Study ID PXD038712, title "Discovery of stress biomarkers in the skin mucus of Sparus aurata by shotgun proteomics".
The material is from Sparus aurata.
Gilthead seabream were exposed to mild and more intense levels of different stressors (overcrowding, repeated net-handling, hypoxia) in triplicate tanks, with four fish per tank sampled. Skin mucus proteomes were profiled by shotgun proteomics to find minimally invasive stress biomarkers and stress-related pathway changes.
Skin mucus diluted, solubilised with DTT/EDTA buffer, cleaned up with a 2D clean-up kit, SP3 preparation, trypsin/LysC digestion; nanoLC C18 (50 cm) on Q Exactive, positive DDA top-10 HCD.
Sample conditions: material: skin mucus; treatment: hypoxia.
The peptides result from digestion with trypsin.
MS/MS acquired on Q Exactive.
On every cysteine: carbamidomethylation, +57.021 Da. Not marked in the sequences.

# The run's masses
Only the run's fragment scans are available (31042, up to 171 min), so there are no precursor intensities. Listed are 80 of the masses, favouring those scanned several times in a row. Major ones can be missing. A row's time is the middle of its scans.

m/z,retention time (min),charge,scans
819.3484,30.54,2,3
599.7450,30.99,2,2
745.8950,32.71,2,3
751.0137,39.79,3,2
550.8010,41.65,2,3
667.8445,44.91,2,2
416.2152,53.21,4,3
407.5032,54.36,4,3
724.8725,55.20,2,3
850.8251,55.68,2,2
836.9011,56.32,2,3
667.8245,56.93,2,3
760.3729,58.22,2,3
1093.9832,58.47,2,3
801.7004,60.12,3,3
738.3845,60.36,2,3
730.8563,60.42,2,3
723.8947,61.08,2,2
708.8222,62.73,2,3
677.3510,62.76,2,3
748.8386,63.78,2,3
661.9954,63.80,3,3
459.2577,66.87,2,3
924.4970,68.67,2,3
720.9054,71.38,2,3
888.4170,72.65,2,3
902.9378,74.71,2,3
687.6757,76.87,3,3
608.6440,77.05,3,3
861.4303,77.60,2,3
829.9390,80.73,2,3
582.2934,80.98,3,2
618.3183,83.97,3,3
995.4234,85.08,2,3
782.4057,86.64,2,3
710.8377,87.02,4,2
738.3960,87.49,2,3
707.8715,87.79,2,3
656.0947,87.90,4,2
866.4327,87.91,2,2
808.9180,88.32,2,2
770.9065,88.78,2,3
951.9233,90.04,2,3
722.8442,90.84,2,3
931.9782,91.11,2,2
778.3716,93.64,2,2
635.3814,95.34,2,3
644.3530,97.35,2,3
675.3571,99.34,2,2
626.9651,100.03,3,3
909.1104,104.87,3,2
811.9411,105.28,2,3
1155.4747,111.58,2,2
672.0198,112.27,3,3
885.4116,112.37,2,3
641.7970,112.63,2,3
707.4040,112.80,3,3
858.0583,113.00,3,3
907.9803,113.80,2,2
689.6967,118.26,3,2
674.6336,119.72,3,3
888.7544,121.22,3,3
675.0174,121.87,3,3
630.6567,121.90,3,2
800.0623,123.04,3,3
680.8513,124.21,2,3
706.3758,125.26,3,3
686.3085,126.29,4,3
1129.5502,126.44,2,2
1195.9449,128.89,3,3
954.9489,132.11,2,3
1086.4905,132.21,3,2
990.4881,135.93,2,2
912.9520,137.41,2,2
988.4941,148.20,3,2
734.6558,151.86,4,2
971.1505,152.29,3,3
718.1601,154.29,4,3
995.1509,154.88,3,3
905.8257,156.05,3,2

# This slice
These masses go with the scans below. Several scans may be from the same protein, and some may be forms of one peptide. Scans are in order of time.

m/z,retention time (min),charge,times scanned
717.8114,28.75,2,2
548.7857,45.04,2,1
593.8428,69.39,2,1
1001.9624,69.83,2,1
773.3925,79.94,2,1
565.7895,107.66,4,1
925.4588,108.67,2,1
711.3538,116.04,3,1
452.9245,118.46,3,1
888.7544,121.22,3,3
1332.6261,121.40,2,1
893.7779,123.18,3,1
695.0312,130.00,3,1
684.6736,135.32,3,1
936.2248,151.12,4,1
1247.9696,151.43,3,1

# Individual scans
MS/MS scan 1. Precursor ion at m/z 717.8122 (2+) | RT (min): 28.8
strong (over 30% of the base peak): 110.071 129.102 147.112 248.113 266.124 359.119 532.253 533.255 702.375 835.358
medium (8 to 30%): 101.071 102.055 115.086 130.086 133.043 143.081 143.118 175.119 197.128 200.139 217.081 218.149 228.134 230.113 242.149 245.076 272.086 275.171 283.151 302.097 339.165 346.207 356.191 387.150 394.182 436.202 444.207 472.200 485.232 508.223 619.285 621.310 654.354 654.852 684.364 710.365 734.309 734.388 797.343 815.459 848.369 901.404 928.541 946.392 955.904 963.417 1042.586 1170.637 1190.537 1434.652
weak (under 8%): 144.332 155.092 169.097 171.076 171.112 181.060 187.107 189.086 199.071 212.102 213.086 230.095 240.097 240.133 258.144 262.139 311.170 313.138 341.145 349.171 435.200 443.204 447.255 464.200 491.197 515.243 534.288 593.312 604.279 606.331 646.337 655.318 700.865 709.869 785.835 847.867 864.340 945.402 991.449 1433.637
Candidate peptides:
1. DEGGLQTDSPCGAK (high)
From: Ring finger protein 31 (RNF31, A0A671YEL0)
What each peak is:
mz,ion
147.11,y1
218.15,y2
275.17,y3
435.20,y4
532.25,y5
619.29,y6
734.31,y7
835.36,y8
963.42,y9
1190.54,y12
245.08,b2
302.10,b3
359.12,b4
472.20,b5
129.10,y1-H2O
130.09,y1-NH3
200.14,y2-H2O
258.14,y3-NH3
945.40,y9-H2O
946.39,y9-NH3
217.08,a2
444.21,a5
228.13,int(GGL)
356.19,int(GGLQ)
101.07,imm(Q)
102.06,imm(E)
133.04,imm(C(cam))

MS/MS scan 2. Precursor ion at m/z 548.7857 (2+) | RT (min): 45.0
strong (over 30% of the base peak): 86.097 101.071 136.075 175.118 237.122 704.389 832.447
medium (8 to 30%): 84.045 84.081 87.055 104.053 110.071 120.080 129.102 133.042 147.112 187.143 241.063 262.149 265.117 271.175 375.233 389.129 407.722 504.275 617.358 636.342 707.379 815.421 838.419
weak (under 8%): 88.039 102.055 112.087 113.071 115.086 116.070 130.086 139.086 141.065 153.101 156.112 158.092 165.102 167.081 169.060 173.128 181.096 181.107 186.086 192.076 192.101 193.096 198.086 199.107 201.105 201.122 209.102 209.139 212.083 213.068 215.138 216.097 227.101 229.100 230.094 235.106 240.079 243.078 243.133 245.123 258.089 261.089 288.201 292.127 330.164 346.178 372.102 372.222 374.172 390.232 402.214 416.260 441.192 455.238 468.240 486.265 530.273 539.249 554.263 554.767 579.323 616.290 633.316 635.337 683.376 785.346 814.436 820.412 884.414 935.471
Candidate peptides:
1. TYQSLEISR (high)
From: Keratin 99 (LOC115581206, A0A671TU92) (or a close relative)
What each peak is:
mz,ion
175.12,y1
262.15,y2
375.23,y3
504.28,y4
617.36,y5
704.39,y6
832.45,y7
265.12,b2
158.09,y1-NH3
245.12,y2-NH3
486.27,y4-H2O
814.44,y7-H2O
815.42,y7-NH3
407.72,y7-H2O(2+)
237.12,a2
173.13,int(SL-CO)
198.09,int(QS-H2O)
201.12,int(SL)
215.14,int(LE-CO)
216.10,int(QS)
243.13,int(LE)
292.13,int(YQ)
330.16,int(SLE)
84.05,imm(E-H2O)
86.10,imm(L/I)
101.07,imm(Q)
102.06,imm(E)
112.09,imm(R-NH3)
136.08,imm(Y)
Likely interfering peptide: CPMAGYQIR (2+, m/z 548.26): b2 258.09, y2 288.20, b3 389.13, y3 416.26, y4 579.32, y5 636.34, y6 707.38, y7 838.42, y8 935.47

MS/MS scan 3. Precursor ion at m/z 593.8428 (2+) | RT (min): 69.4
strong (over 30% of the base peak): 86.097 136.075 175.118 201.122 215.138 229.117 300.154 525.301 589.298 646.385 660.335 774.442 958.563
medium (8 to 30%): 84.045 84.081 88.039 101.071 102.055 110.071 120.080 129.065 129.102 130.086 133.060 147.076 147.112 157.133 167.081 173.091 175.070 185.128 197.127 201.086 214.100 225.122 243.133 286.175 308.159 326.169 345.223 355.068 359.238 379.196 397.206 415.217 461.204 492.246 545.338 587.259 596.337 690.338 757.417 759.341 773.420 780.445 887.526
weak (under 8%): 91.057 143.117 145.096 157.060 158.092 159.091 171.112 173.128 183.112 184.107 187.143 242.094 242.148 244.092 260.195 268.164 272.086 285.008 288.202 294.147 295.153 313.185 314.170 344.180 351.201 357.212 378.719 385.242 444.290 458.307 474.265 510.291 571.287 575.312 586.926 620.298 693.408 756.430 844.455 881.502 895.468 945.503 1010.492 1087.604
Candidate peptides:
1. VEALQTSIGIR (high)
From: Keratin 99 (LOC115581206, A0A671TU92) (or a close relative)
What each peak is:
mz,ion
175.12,y1
288.20,y2
345.22,y3
458.31,y4
545.34,y5
646.39,y6
774.44,y7
887.53,y8
958.56,y9
1087.60,y10
229.12,b2
300.15,b3
158.09,y1-NH3
756.43,y7-H2O
757.42,y7-NH3
378.72,y7-H2O(2+)
201.12,a2
313.19,int(ALQ)
314.17,int(EAL)
84.05,imm(E-H2O)
86.10,imm(L/I)
101.07,imm(Q)
102.06,imm(E)

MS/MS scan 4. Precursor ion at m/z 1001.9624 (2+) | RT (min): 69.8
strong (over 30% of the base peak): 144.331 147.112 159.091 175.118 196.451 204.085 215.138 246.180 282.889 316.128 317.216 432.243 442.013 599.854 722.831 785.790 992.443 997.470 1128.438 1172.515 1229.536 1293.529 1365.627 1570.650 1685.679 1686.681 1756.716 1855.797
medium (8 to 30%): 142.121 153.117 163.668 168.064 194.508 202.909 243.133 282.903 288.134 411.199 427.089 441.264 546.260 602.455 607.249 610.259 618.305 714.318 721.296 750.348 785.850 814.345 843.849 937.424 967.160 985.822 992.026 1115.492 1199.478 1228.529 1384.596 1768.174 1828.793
Candidate peptides:
1. ELWEPRADEEEGEDAVK via the M+1 peak (high)
From: LIM domain and actin-binding protein 1-like (LOC115584052, A0A671YEX2)
What each peak is:
mz,ion
147.11,y1
246.18,y2
317.22,y3
432.24,y4
618.31,y6
722.83,y13(2+)
243.13,b2
997.47,b8
1384.60,b11
1570.65,b13
1685.68,b14
1756.72,b15
1855.80,b16
714.32,y13-NH3(2+)
411.20,b3-H2O
215.14,a2
992.44,prec-H2O(2+)
288.13,int(WE-CO)
316.13,int(WE)
159.09,imm(W)
1686.68,b14 M+1

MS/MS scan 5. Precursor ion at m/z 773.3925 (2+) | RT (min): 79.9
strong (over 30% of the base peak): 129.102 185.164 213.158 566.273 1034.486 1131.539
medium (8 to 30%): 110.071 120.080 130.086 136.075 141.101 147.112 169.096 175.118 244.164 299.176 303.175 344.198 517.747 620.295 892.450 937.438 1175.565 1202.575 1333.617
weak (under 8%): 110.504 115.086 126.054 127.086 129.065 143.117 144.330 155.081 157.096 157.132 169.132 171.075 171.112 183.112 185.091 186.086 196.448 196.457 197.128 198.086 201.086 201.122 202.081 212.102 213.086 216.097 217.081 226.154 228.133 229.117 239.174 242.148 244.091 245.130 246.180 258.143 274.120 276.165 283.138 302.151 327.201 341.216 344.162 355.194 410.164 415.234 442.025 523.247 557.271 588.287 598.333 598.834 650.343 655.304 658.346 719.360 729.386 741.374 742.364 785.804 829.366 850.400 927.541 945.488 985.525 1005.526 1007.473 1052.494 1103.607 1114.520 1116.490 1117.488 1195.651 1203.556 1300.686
Candidate peptides:
1. VLMAPPSMVSTEQR (high)
From: Exportin-4 (XPO4, A0A671UI62)
What each peak is:
mz,ion
175.12,y1
303.18,y2
620.30,y5
719.36,y6
850.40,y7
937.44,y8
1034.49,y9
517.75,y9(2+)
1131.54,y10
566.27,y10(2+)
1202.58,y11
1333.62,y12
213.16,b2
344.20,b3
415.23,b4
1114.52,y10-NH3
557.27,y10-H2O(2+)
185.16,a2
141.10,int(AP-CO)
157.10,int(PS-CO)
169.10,int(AP)
185.09,int(PS)
245.13,int(LM)

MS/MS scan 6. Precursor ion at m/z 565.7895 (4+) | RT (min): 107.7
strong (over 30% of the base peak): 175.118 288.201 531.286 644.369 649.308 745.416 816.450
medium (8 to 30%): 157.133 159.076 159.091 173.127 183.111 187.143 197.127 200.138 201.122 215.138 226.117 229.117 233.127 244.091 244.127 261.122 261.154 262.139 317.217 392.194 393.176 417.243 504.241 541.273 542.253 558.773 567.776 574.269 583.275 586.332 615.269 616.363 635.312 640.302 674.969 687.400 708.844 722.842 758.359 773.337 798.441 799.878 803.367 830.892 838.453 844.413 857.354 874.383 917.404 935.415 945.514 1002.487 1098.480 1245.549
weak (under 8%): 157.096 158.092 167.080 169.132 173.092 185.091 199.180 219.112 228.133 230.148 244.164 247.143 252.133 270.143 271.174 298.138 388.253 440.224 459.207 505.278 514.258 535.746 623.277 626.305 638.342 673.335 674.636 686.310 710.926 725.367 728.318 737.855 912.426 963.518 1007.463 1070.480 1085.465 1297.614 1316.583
Candidate peptides:
1. KAPSAGRDYTSYFATINELR (high)
From: Keratin 99 (LOC115581206, A0A671TU92) (or a close relative)
What each peak is:
mz,ion
175.12,y1
288.20,y2
417.24,y3
531.29,y4
644.37,y5
745.42,y6
816.45,y7
963.52,y8
626.31,y16(3+)
200.14,b2
228.13,b5(2+)
567.78,b11(2+)
1297.61,b12
649.31,b12(2+)
722.84,b13(2+)
758.36,b14(2+)
158.09,y1-NH3
271.17,y2-NH3
514.26,y4-NH3
798.44,y7-H2O
945.51,y8-H2O
183.11,b2-NH3
558.77,b11-H2O(2+)
640.30,b12-H2O(2+)
799.88,b15-H2O(2+)
157.10,int(PS-CO)
167.08,int(PS-H2O)
173.09,int(AT)
185.09,int(PS)
187.14,int(TI-CO)
197.13,int(TI-H2O)
215.14,int(TI)
219.11,int(FA)
244.09,int(NE)
Likely interfering peptide: SADDRLDTKYPYVCHAELNAIMNK (5+, m/z 565.67): b2 159.08, y2 261.15, y3 392.19, y4 505.28, b7 773.34, b8 874.38

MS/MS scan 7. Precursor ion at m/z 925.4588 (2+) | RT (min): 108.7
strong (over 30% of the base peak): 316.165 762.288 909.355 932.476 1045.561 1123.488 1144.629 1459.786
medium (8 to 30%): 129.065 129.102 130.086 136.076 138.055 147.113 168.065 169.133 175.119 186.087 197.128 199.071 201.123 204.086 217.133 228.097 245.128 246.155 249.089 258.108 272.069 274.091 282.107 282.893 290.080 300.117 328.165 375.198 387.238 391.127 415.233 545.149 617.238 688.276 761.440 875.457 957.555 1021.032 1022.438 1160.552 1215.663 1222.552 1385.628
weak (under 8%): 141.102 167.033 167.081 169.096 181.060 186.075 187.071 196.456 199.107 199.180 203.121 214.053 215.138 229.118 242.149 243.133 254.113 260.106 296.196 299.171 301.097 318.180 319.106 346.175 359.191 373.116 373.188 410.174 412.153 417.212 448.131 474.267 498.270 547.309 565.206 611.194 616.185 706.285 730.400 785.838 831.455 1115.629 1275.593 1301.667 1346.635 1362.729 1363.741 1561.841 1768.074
Candidate peptides:
1. ECTPFAVIGSNTVVEAR (high)
From: Septin (SEPTIN5, A0A671TJT1)
What each peak is:
mz,ion
175.12,y1
246.16,y2
375.20,y3
474.27,y4
875.46,y8
932.48,y9
1045.56,y10
1144.63,y11
1215.66,y12
1362.73,y13
1459.79,y14
730.40,y14(2+)
290.08,b2
391.13,b3
706.29,b6
272.07,b2-H2O
373.12,b3-H2O
617.24,b5-H2O
688.28,b6-H2O
316.17,int(PFA)
318.18,int(FAV)
328.17,int(TPF-H2O)
346.18,int(TPF)
415.23,int(PFAV)
417.21,int(TPFA)
1363.74,y13 M+1

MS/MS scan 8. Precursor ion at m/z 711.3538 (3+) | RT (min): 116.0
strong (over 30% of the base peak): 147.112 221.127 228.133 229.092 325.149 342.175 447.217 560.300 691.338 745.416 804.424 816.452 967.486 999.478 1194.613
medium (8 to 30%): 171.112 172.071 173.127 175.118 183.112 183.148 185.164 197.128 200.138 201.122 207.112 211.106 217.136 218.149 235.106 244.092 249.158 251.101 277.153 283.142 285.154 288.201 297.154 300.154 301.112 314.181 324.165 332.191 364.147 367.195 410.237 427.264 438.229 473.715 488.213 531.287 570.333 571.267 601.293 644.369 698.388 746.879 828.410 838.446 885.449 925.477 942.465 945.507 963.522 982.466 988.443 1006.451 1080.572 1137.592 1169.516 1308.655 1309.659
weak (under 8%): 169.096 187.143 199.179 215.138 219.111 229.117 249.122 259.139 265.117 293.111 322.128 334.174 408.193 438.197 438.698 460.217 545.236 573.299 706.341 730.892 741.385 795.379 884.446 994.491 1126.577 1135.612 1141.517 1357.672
Relative to scan 6, the neutral mass is about 128.09 Da lighter. The peaks in common include that scan's y1, y2, y4, y5, y6, y7 and y8. Shifted by that mass: scan 6's b12 to 1169.52 (b11 here).
Candidate peptides:
1. APSAGRDYTSYFATINELR (high)
From: Keratin 99 (LOC115581206, A0A671TU92) (or a close relative)
What each peak is:
mz,ion
175.12,y1
288.20,y2
531.29,y4
644.37,y5
745.42,y6
816.45,y7
963.52,y8
1126.58,y9
982.47,y17(2+)
169.10,b2
460.22,b9(2+)
1006.45,b10
1169.52,b11
945.51,y8-H2O
988.44,b10-H2O
228.13,a3
1141.52,a11

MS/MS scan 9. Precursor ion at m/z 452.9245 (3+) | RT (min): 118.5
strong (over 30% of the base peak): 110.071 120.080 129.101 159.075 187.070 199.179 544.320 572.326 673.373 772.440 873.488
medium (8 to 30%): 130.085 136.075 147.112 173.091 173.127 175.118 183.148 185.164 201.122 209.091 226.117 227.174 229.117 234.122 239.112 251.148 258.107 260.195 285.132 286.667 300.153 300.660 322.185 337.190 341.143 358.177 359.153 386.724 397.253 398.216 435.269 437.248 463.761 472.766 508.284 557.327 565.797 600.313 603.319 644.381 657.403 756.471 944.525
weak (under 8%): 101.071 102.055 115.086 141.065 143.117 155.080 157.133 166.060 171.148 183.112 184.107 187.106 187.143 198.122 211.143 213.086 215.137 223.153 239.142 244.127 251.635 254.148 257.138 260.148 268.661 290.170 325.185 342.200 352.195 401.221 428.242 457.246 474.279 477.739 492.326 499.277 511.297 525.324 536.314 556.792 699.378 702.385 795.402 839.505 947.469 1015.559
Candidate peptides:
1. LLDAATVTHLFR (high)
From: Proteasome subunit alpha type (LOC115573545, A0A671VIW7)
What each peak is:
mz,ion
175.12,y1
322.19,y2
435.27,y3
572.33,y4
286.67,y4(2+)
673.37,y5
337.19,y5(2+)
772.44,y6
386.72,y6(2+)
873.49,y7
437.25,y7(2+)
944.53,y8
472.77,y8(2+)
1015.56,y9
508.28,y9(2+)
565.80,y10(2+)
227.17,b2
342.20,b3
428.24,y7-H2O(2+)
463.76,y8-H2O(2+)
499.28,y9-H2O(2+)
556.79,y10-H2O(2+)
199.18,a2
155.08,int(AT-H2O)
159.08,int(DA-CO)
173.09,int(AT)
173.13,int(TV-CO)
183.11,int(TV-H2O)
187.07,int(DA)
201.12,int(TV)
223.15,int(HL-CO)
226.12,int(AAT-H2O)
229.12,int(LD)
239.11,int(TH)
244.13,int(AAT)
251.15,int(HL)
258.11,int(DAA)
300.15,int(LDA)
352.20,int(THL)
359.15,int(DAAT)
398.22,int(HLF)
110.07,imm(H)
120.08,imm(F)
Likely interfering peptide: NKPLM[+15.9949]VIFHLK (3+, m/z 452.60): y1 147.11, y2 260.20, y3 397.25, y4 544.32, b5 600.31, y5 657.40, b6 699.38, y6 756.47

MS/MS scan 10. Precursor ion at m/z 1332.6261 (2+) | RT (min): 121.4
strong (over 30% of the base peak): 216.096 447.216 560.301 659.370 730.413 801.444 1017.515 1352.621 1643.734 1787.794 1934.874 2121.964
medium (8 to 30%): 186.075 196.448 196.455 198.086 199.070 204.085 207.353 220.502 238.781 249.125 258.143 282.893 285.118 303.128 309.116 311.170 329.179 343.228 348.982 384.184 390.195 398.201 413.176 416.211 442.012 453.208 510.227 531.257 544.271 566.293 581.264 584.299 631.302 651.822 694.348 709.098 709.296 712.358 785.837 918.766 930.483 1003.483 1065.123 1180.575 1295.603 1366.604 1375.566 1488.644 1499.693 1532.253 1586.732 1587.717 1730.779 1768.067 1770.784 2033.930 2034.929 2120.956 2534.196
Candidate peptides:
1. ISQSQSVFGSGSFGDYSEAAVIGNEK (high)
From: Keratin 99 (LOC115581206, A0A671TU92) (or a close relative)
What each peak is:
mz,ion
390.20,y3
447.22,y4
560.30,y5
659.37,y6
730.41,y7
801.44,y8
930.48,y9
1017.52,y10
1180.58,y11
1295.60,y12
1352.62,y13
1499.69,y14
1586.73,y15
1643.73,y16
1730.78,y17
1787.79,y18
1934.87,y19
2033.93,y20
2120.96,y21
329.18,b3
416.21,b4
544.27,b5
631.30,b6
258.14,y2-H2O
1770.78,y18-NH3
311.17,b3-H2O
398.20,b4-H2O
712.36,b7-H2O
1003.48,b10-H2O
198.09,int(SQ-H2O)
216.10,int(SQ)
285.12,int(SQS-H2O)
303.13,int(SQS)
2034.93,y20 M+1
2121.96,y21 M+1

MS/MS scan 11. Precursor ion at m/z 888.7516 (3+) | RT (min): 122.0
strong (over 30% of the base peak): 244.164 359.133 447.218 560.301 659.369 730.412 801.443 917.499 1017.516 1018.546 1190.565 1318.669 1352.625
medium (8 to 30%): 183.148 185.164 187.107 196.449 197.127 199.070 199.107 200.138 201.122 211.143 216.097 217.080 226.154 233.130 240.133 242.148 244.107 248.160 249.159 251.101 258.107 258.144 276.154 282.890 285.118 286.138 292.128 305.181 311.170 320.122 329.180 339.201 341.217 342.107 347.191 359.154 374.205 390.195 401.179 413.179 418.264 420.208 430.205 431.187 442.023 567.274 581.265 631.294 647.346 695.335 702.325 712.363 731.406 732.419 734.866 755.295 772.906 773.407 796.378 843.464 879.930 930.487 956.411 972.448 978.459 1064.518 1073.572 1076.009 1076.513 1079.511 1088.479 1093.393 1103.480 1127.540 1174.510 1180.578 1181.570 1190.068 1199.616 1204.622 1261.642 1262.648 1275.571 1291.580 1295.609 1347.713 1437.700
Same neutral mass as scan 10, at another charge. Shared peaks include scan 10's y6, y7, y8, y9, y10, y11, y12 and y13.
Candidate peptides:
1. ISQSQSVFGSGSFGDYSEAAVIGNEK (high)
From: Keratin 99 (LOC115581206, A0A671TU92) (or a close relative)
What each peak is:
mz,ion
276.15,y2
390.20,y3
447.22,y4
560.30,y5
659.37,y6
730.41,y7
801.44,y8
930.49,y9
1017.52,y10
1180.58,y11
1295.61,y12
1352.63,y13
201.12,b2
329.18,b3
258.14,y2-H2O
311.17,b3-H2O
712.36,b7-H2O
242.15,int(AAV)
292.13,int(FGS)
320.12,int(FGD)
341.22,int(AVIG)
359.15,int(SEAA)
431.19,int(SQSQ)

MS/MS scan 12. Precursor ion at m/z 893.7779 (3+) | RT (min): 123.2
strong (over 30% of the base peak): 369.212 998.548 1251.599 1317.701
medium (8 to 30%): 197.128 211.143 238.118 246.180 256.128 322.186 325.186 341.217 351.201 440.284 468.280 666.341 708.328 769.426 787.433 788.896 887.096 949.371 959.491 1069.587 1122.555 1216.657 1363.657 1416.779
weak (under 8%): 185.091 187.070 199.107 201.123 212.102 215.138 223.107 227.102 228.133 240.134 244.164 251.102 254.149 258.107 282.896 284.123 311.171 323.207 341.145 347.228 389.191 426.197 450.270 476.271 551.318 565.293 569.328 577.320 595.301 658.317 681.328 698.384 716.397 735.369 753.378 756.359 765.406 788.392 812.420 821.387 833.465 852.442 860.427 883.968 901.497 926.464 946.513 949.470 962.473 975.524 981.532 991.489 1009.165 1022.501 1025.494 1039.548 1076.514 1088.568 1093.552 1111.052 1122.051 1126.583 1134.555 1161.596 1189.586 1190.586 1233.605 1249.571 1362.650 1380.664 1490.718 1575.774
Candidate peptides:
1. RFSENQSLNLQIDNAQLAAEDFR (fairly high)
From: Keratin 99 (LOC115581206, A0A671TU92) (or a close relative)
What each peak is:
mz,ion
322.19,y2
708.33,y6
949.47,y8
1134.56,y10
1249.57,y11
1362.65,y12
1490.72,y13
959.49,y17(2+)
962.47,b8
1076.51,b9
1189.59,b10
595.30,b10(2+)
1122.05,b20(2+)
821.39,b14-H2O(2+)
1161.60,a10
1122.56,b20(2+) M+1
1190.59,b10 M+1
1363.66,y12 M+1
Likely interfering peptide: TERPVNSAAISPIMDHVVMGGGQEAMEVTTTSTR (4+, m/z 893.93): y5 565.29, y6 666.34, y7 765.41, b9 926.46, y9 1025.49, b10 1039.55, b11 1126.58

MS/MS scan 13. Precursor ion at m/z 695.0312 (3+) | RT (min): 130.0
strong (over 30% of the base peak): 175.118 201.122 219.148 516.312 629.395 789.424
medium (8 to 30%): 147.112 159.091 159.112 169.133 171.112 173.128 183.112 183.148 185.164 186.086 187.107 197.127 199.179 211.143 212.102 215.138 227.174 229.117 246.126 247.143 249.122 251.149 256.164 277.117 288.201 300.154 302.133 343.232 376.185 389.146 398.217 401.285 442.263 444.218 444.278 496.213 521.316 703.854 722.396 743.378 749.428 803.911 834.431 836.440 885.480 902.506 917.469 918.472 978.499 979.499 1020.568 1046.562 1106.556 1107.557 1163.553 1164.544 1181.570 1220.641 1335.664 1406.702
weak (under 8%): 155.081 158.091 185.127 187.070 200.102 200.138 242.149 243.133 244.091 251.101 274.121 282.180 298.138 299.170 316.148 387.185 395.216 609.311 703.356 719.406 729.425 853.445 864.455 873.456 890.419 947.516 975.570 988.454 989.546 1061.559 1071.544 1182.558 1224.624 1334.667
Candidate peptides:
1. IFHPNINSNGSICLDILR (high)
From: E2 ubiquitin-conjugating enzyme (UBE2D1, A0A671YZP1)
What each peak is:
mz,ion
175.12,y1
288.20,y2
401.29,y3
516.31,y4
629.40,y5
789.42,y6
395.22,y6(2+)
902.51,y7
989.55,y8
1046.56,y9
398.22,b3
609.31,b5
722.40,b6
836.44,b7
1181.57,b11
158.09,y1-NH3
885.48,y7-NH3
834.43,y15-H2O(2+)
1163.55,b11-H2O
1164.54,b11-NH3
389.15,int(CLD)

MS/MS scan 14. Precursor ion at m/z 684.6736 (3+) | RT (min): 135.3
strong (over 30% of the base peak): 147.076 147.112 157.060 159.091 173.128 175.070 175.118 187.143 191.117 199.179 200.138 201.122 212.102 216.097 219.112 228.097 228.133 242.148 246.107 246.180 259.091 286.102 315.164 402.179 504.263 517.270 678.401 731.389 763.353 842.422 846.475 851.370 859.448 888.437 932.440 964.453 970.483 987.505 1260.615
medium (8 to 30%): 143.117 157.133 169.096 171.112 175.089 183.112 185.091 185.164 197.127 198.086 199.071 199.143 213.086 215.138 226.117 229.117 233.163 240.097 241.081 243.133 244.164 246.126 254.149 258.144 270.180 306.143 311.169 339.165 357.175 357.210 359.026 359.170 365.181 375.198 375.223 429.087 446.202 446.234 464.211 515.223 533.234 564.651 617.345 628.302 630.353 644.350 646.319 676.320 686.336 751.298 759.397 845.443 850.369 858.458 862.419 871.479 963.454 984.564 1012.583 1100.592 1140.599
Candidate peptides:
1. SSAFASIQCLQQNLEEVK (high)
From: Keratin 99 (LOC115581206, A0A671TU92) (or a close relative)
What each peak is:
mz,ion
147.11,y1
246.18,y2
375.22,y3
504.26,y4
617.35,y5
731.39,y6
859.45,y7
987.51,y8
1100.59,y9
1260.62,y10
175.07,b2
246.11,b3
464.21,b5
357.21,y3-H2O
842.42,y7-NH3
970.48,y8-NH3
157.06,b2-H2O
228.10,b3-H2O
446.20,b5-H2O
533.23,b6-H2O
646.32,b7-H2O
147.08,a2
306.14,int(SAF)
339.17,int(NLE-H2O)
357.18,int(NLE)
402.18,int(IQC)

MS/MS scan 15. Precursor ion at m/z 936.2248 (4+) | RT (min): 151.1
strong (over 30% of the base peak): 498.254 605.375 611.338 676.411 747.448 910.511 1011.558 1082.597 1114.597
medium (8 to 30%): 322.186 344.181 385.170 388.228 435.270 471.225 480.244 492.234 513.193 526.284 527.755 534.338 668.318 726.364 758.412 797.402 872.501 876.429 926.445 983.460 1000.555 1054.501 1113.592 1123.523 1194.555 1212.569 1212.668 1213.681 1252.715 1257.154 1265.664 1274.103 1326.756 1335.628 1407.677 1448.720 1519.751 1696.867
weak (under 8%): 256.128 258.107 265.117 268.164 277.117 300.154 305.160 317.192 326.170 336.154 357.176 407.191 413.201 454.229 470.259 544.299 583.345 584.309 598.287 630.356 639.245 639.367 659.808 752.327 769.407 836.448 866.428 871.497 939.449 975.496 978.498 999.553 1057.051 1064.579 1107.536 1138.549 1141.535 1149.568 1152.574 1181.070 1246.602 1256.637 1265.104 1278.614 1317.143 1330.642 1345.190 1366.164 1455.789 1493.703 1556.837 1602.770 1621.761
Candidate peptides:
1. PSAELIDAEGASAPLMELLHSNNEGIATYAAAVLFR (fairly high)
What each peak is:
mz,ion
322.19,y2
435.27,y3
534.34,y4
605.38,y5
676.41,y6
747.45,y7
910.51,y8
1011.56,y9
1082.60,y10
1696.87,y16
1265.66,y23(2+)
256.13,b3
385.17,b4
498.25,b5
611.34,b6
726.36,b7
797.40,b8
926.45,b9
983.46,b10
1054.50,b11
1141.54,b12
1212.57,b13
1181.07,b23(2+)
1274.10,b25(2+)
1330.64,b26(2+)
1366.16,b27(2+)
305.16,y2-NH3
1064.58,y10-H2O
480.24,b5-H2O
1123.52,b12-H2O
1194.56,b13-H2O
1265.10,b25-H2O(2+)
1407.68,b28-H2O(2+)
357.18,a4
470.26,a5
583.35,a6
769.41,a8
258.11,int(AEG)
265.12,int(TY)
300.15,int(IDA)
336.15,int(ATY)
407.19,int(ATYA)
471.23,int(PLME)
584.31,int(PLMEL)

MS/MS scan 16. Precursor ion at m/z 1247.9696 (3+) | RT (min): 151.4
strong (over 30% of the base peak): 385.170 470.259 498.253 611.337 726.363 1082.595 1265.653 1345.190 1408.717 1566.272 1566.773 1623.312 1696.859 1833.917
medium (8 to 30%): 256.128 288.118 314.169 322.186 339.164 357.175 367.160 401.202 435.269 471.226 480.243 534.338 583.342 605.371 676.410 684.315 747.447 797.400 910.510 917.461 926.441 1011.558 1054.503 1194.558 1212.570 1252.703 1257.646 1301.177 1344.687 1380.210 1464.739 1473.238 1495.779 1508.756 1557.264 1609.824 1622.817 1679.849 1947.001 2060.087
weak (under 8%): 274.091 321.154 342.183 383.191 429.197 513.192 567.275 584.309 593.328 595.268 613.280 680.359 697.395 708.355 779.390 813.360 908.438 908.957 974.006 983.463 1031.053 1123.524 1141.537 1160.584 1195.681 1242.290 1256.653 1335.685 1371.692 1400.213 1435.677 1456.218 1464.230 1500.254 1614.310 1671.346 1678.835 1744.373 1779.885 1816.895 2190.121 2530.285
Same neutral mass as scan 15, in a different charge state and at about the same time. Shared peaks include scan 15's y5, y6, y7, y8, y9, y10, y16 and y23(2+).
Candidate peptides:
1. PSAELIDAEGASAPLMELLHSNNEGIATYAAAVLFR (fairly high)
What each peak is:
mz,ion
322.19,y2
435.27,y3
534.34,y4
605.37,y5
676.41,y6
747.45,y7
910.51,y8
1011.56,y9
1082.60,y10
1195.68,y11
1252.70,y12
1495.78,y14
1609.82,y15
1696.86,y16
1833.92,y17
917.46,y17(2+)
1947.00,y18
974.01,y18(2+)
2060.09,y19
1160.58,y21(2+)
2530.29,y23
1265.65,y23(2+)
1301.18,y24(2+)
1344.69,y25(2+)
1380.21,y26(2+)
1408.72,y27(2+)
1473.24,y28(2+)
1508.76,y29(2+)
1566.27,y30(2+)
1622.82,y31(2+)
256.13,b3
385.17,b4
498.25,b5
611.34,b6
726.36,b7
797.40,b8
926.44,b9
983.46,b10
1054.50,b11
1141.54,b12
1212.57,b13
1678.84,y16-H2O
1816.90,y17-NH3
908.96,y17-NH3(2+)
1256.65,y23-H2O(2+)
1335.69,y25-H2O(2+)
1371.69,y26-NH3(2+)
1400.21,y27-NH3(2+)
1464.23,y28-H2O(2+)
1500.25,y29-NH3(2+)
1557.26,y30-H2O(2+)
1614.31,y31-NH3(2+)
367.16,b4-H2O
480.24,b5-H2O
593.33,b6-H2O
708.36,b7-H2O
779.39,b8-H2O
908.44,b9-H2O
1123.52,b12-H2O
1194.56,b13-H2O
357.18,a4
470.26,a5
583.34,a6
1242.29,prec-NH3(3+)
288.12,int(SAE)
314.17,int(AEL)
342.18,int(PLM)
401.20,int(SAEL)
429.20,int(IDAE)
471.23,int(PLME)
584.31,int(PLMEL)
697.40,int(PLMELL)
1345.19,y25(2+) M+1
1464.74,y28-H2O(2+) M+1
1566.77,y30(2+) M+1
1623.31,y31(2+) M+1

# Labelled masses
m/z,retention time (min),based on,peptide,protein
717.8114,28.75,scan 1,DEGGLQTDSPCGAK,RNF31
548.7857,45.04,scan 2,TYQSLEISR,Keratin 99 (A0A671TU92) (or a close relative)
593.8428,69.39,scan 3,VEALQTSIGIR,Keratin 99 (A0A671TU92) (or a close relative)
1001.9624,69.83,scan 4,ELWEPRADEEEGEDAVK via the M+1 peak,LIM domain and actin-binding protein 1-like (A0A671YEX2)
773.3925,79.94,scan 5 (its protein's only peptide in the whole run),VLMAPPSMVSTEQR,XPO4 (rests on one peptide)
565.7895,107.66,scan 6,KAPSAGRDYTSYFATINELR,Keratin 99 (A0A671TU92) (or a close relative)
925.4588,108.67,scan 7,ECTPFAVIGSNTVVEAR,SEPTIN5
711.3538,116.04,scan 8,APSAGRDYTSYFATINELR,Keratin 99 (A0A671TU92) (or a close relative)
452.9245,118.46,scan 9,LLDAATVTHLFR,Proteasome subunit alpha type (A0A671VIW7)
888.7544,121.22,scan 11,ISQSQSVFGSGSFGDYSEAAVIGNEK,Keratin 99 (A0A671TU92) (or a close relative)
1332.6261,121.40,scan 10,ISQSQSVFGSGSFGDYSEAAVIGNEK,Keratin 99 (A0A671TU92) (or a close relative)
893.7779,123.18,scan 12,RFSENQSLNLQIDNAQLAAEDFR,Keratin 99 (A0A671TU92) (or a close relative)
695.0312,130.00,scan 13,IFHPNINSNGSICLDILR,UBE2D1
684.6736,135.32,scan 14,SSAFASIQCLQQNLEEVK,Keratin 99 (A0A671TU92) (or a close relative)
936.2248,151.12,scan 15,PSAELIDAEGASAPLMELLHSNNEGIATYAAAVLFR,-
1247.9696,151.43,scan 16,PSAELIDAEGASAPLMELLHSNNEGIATYAAAVLFR,-

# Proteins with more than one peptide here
- Scans 2, 3, 6, 8, 10, 11, 12 and 14: 7 peptides of Keratin 99 (LOC115581206, A0A671TU92). These scans cover residues 143-168, 206-225, 231-253, 362-372 and 389-415 of its 524 residues.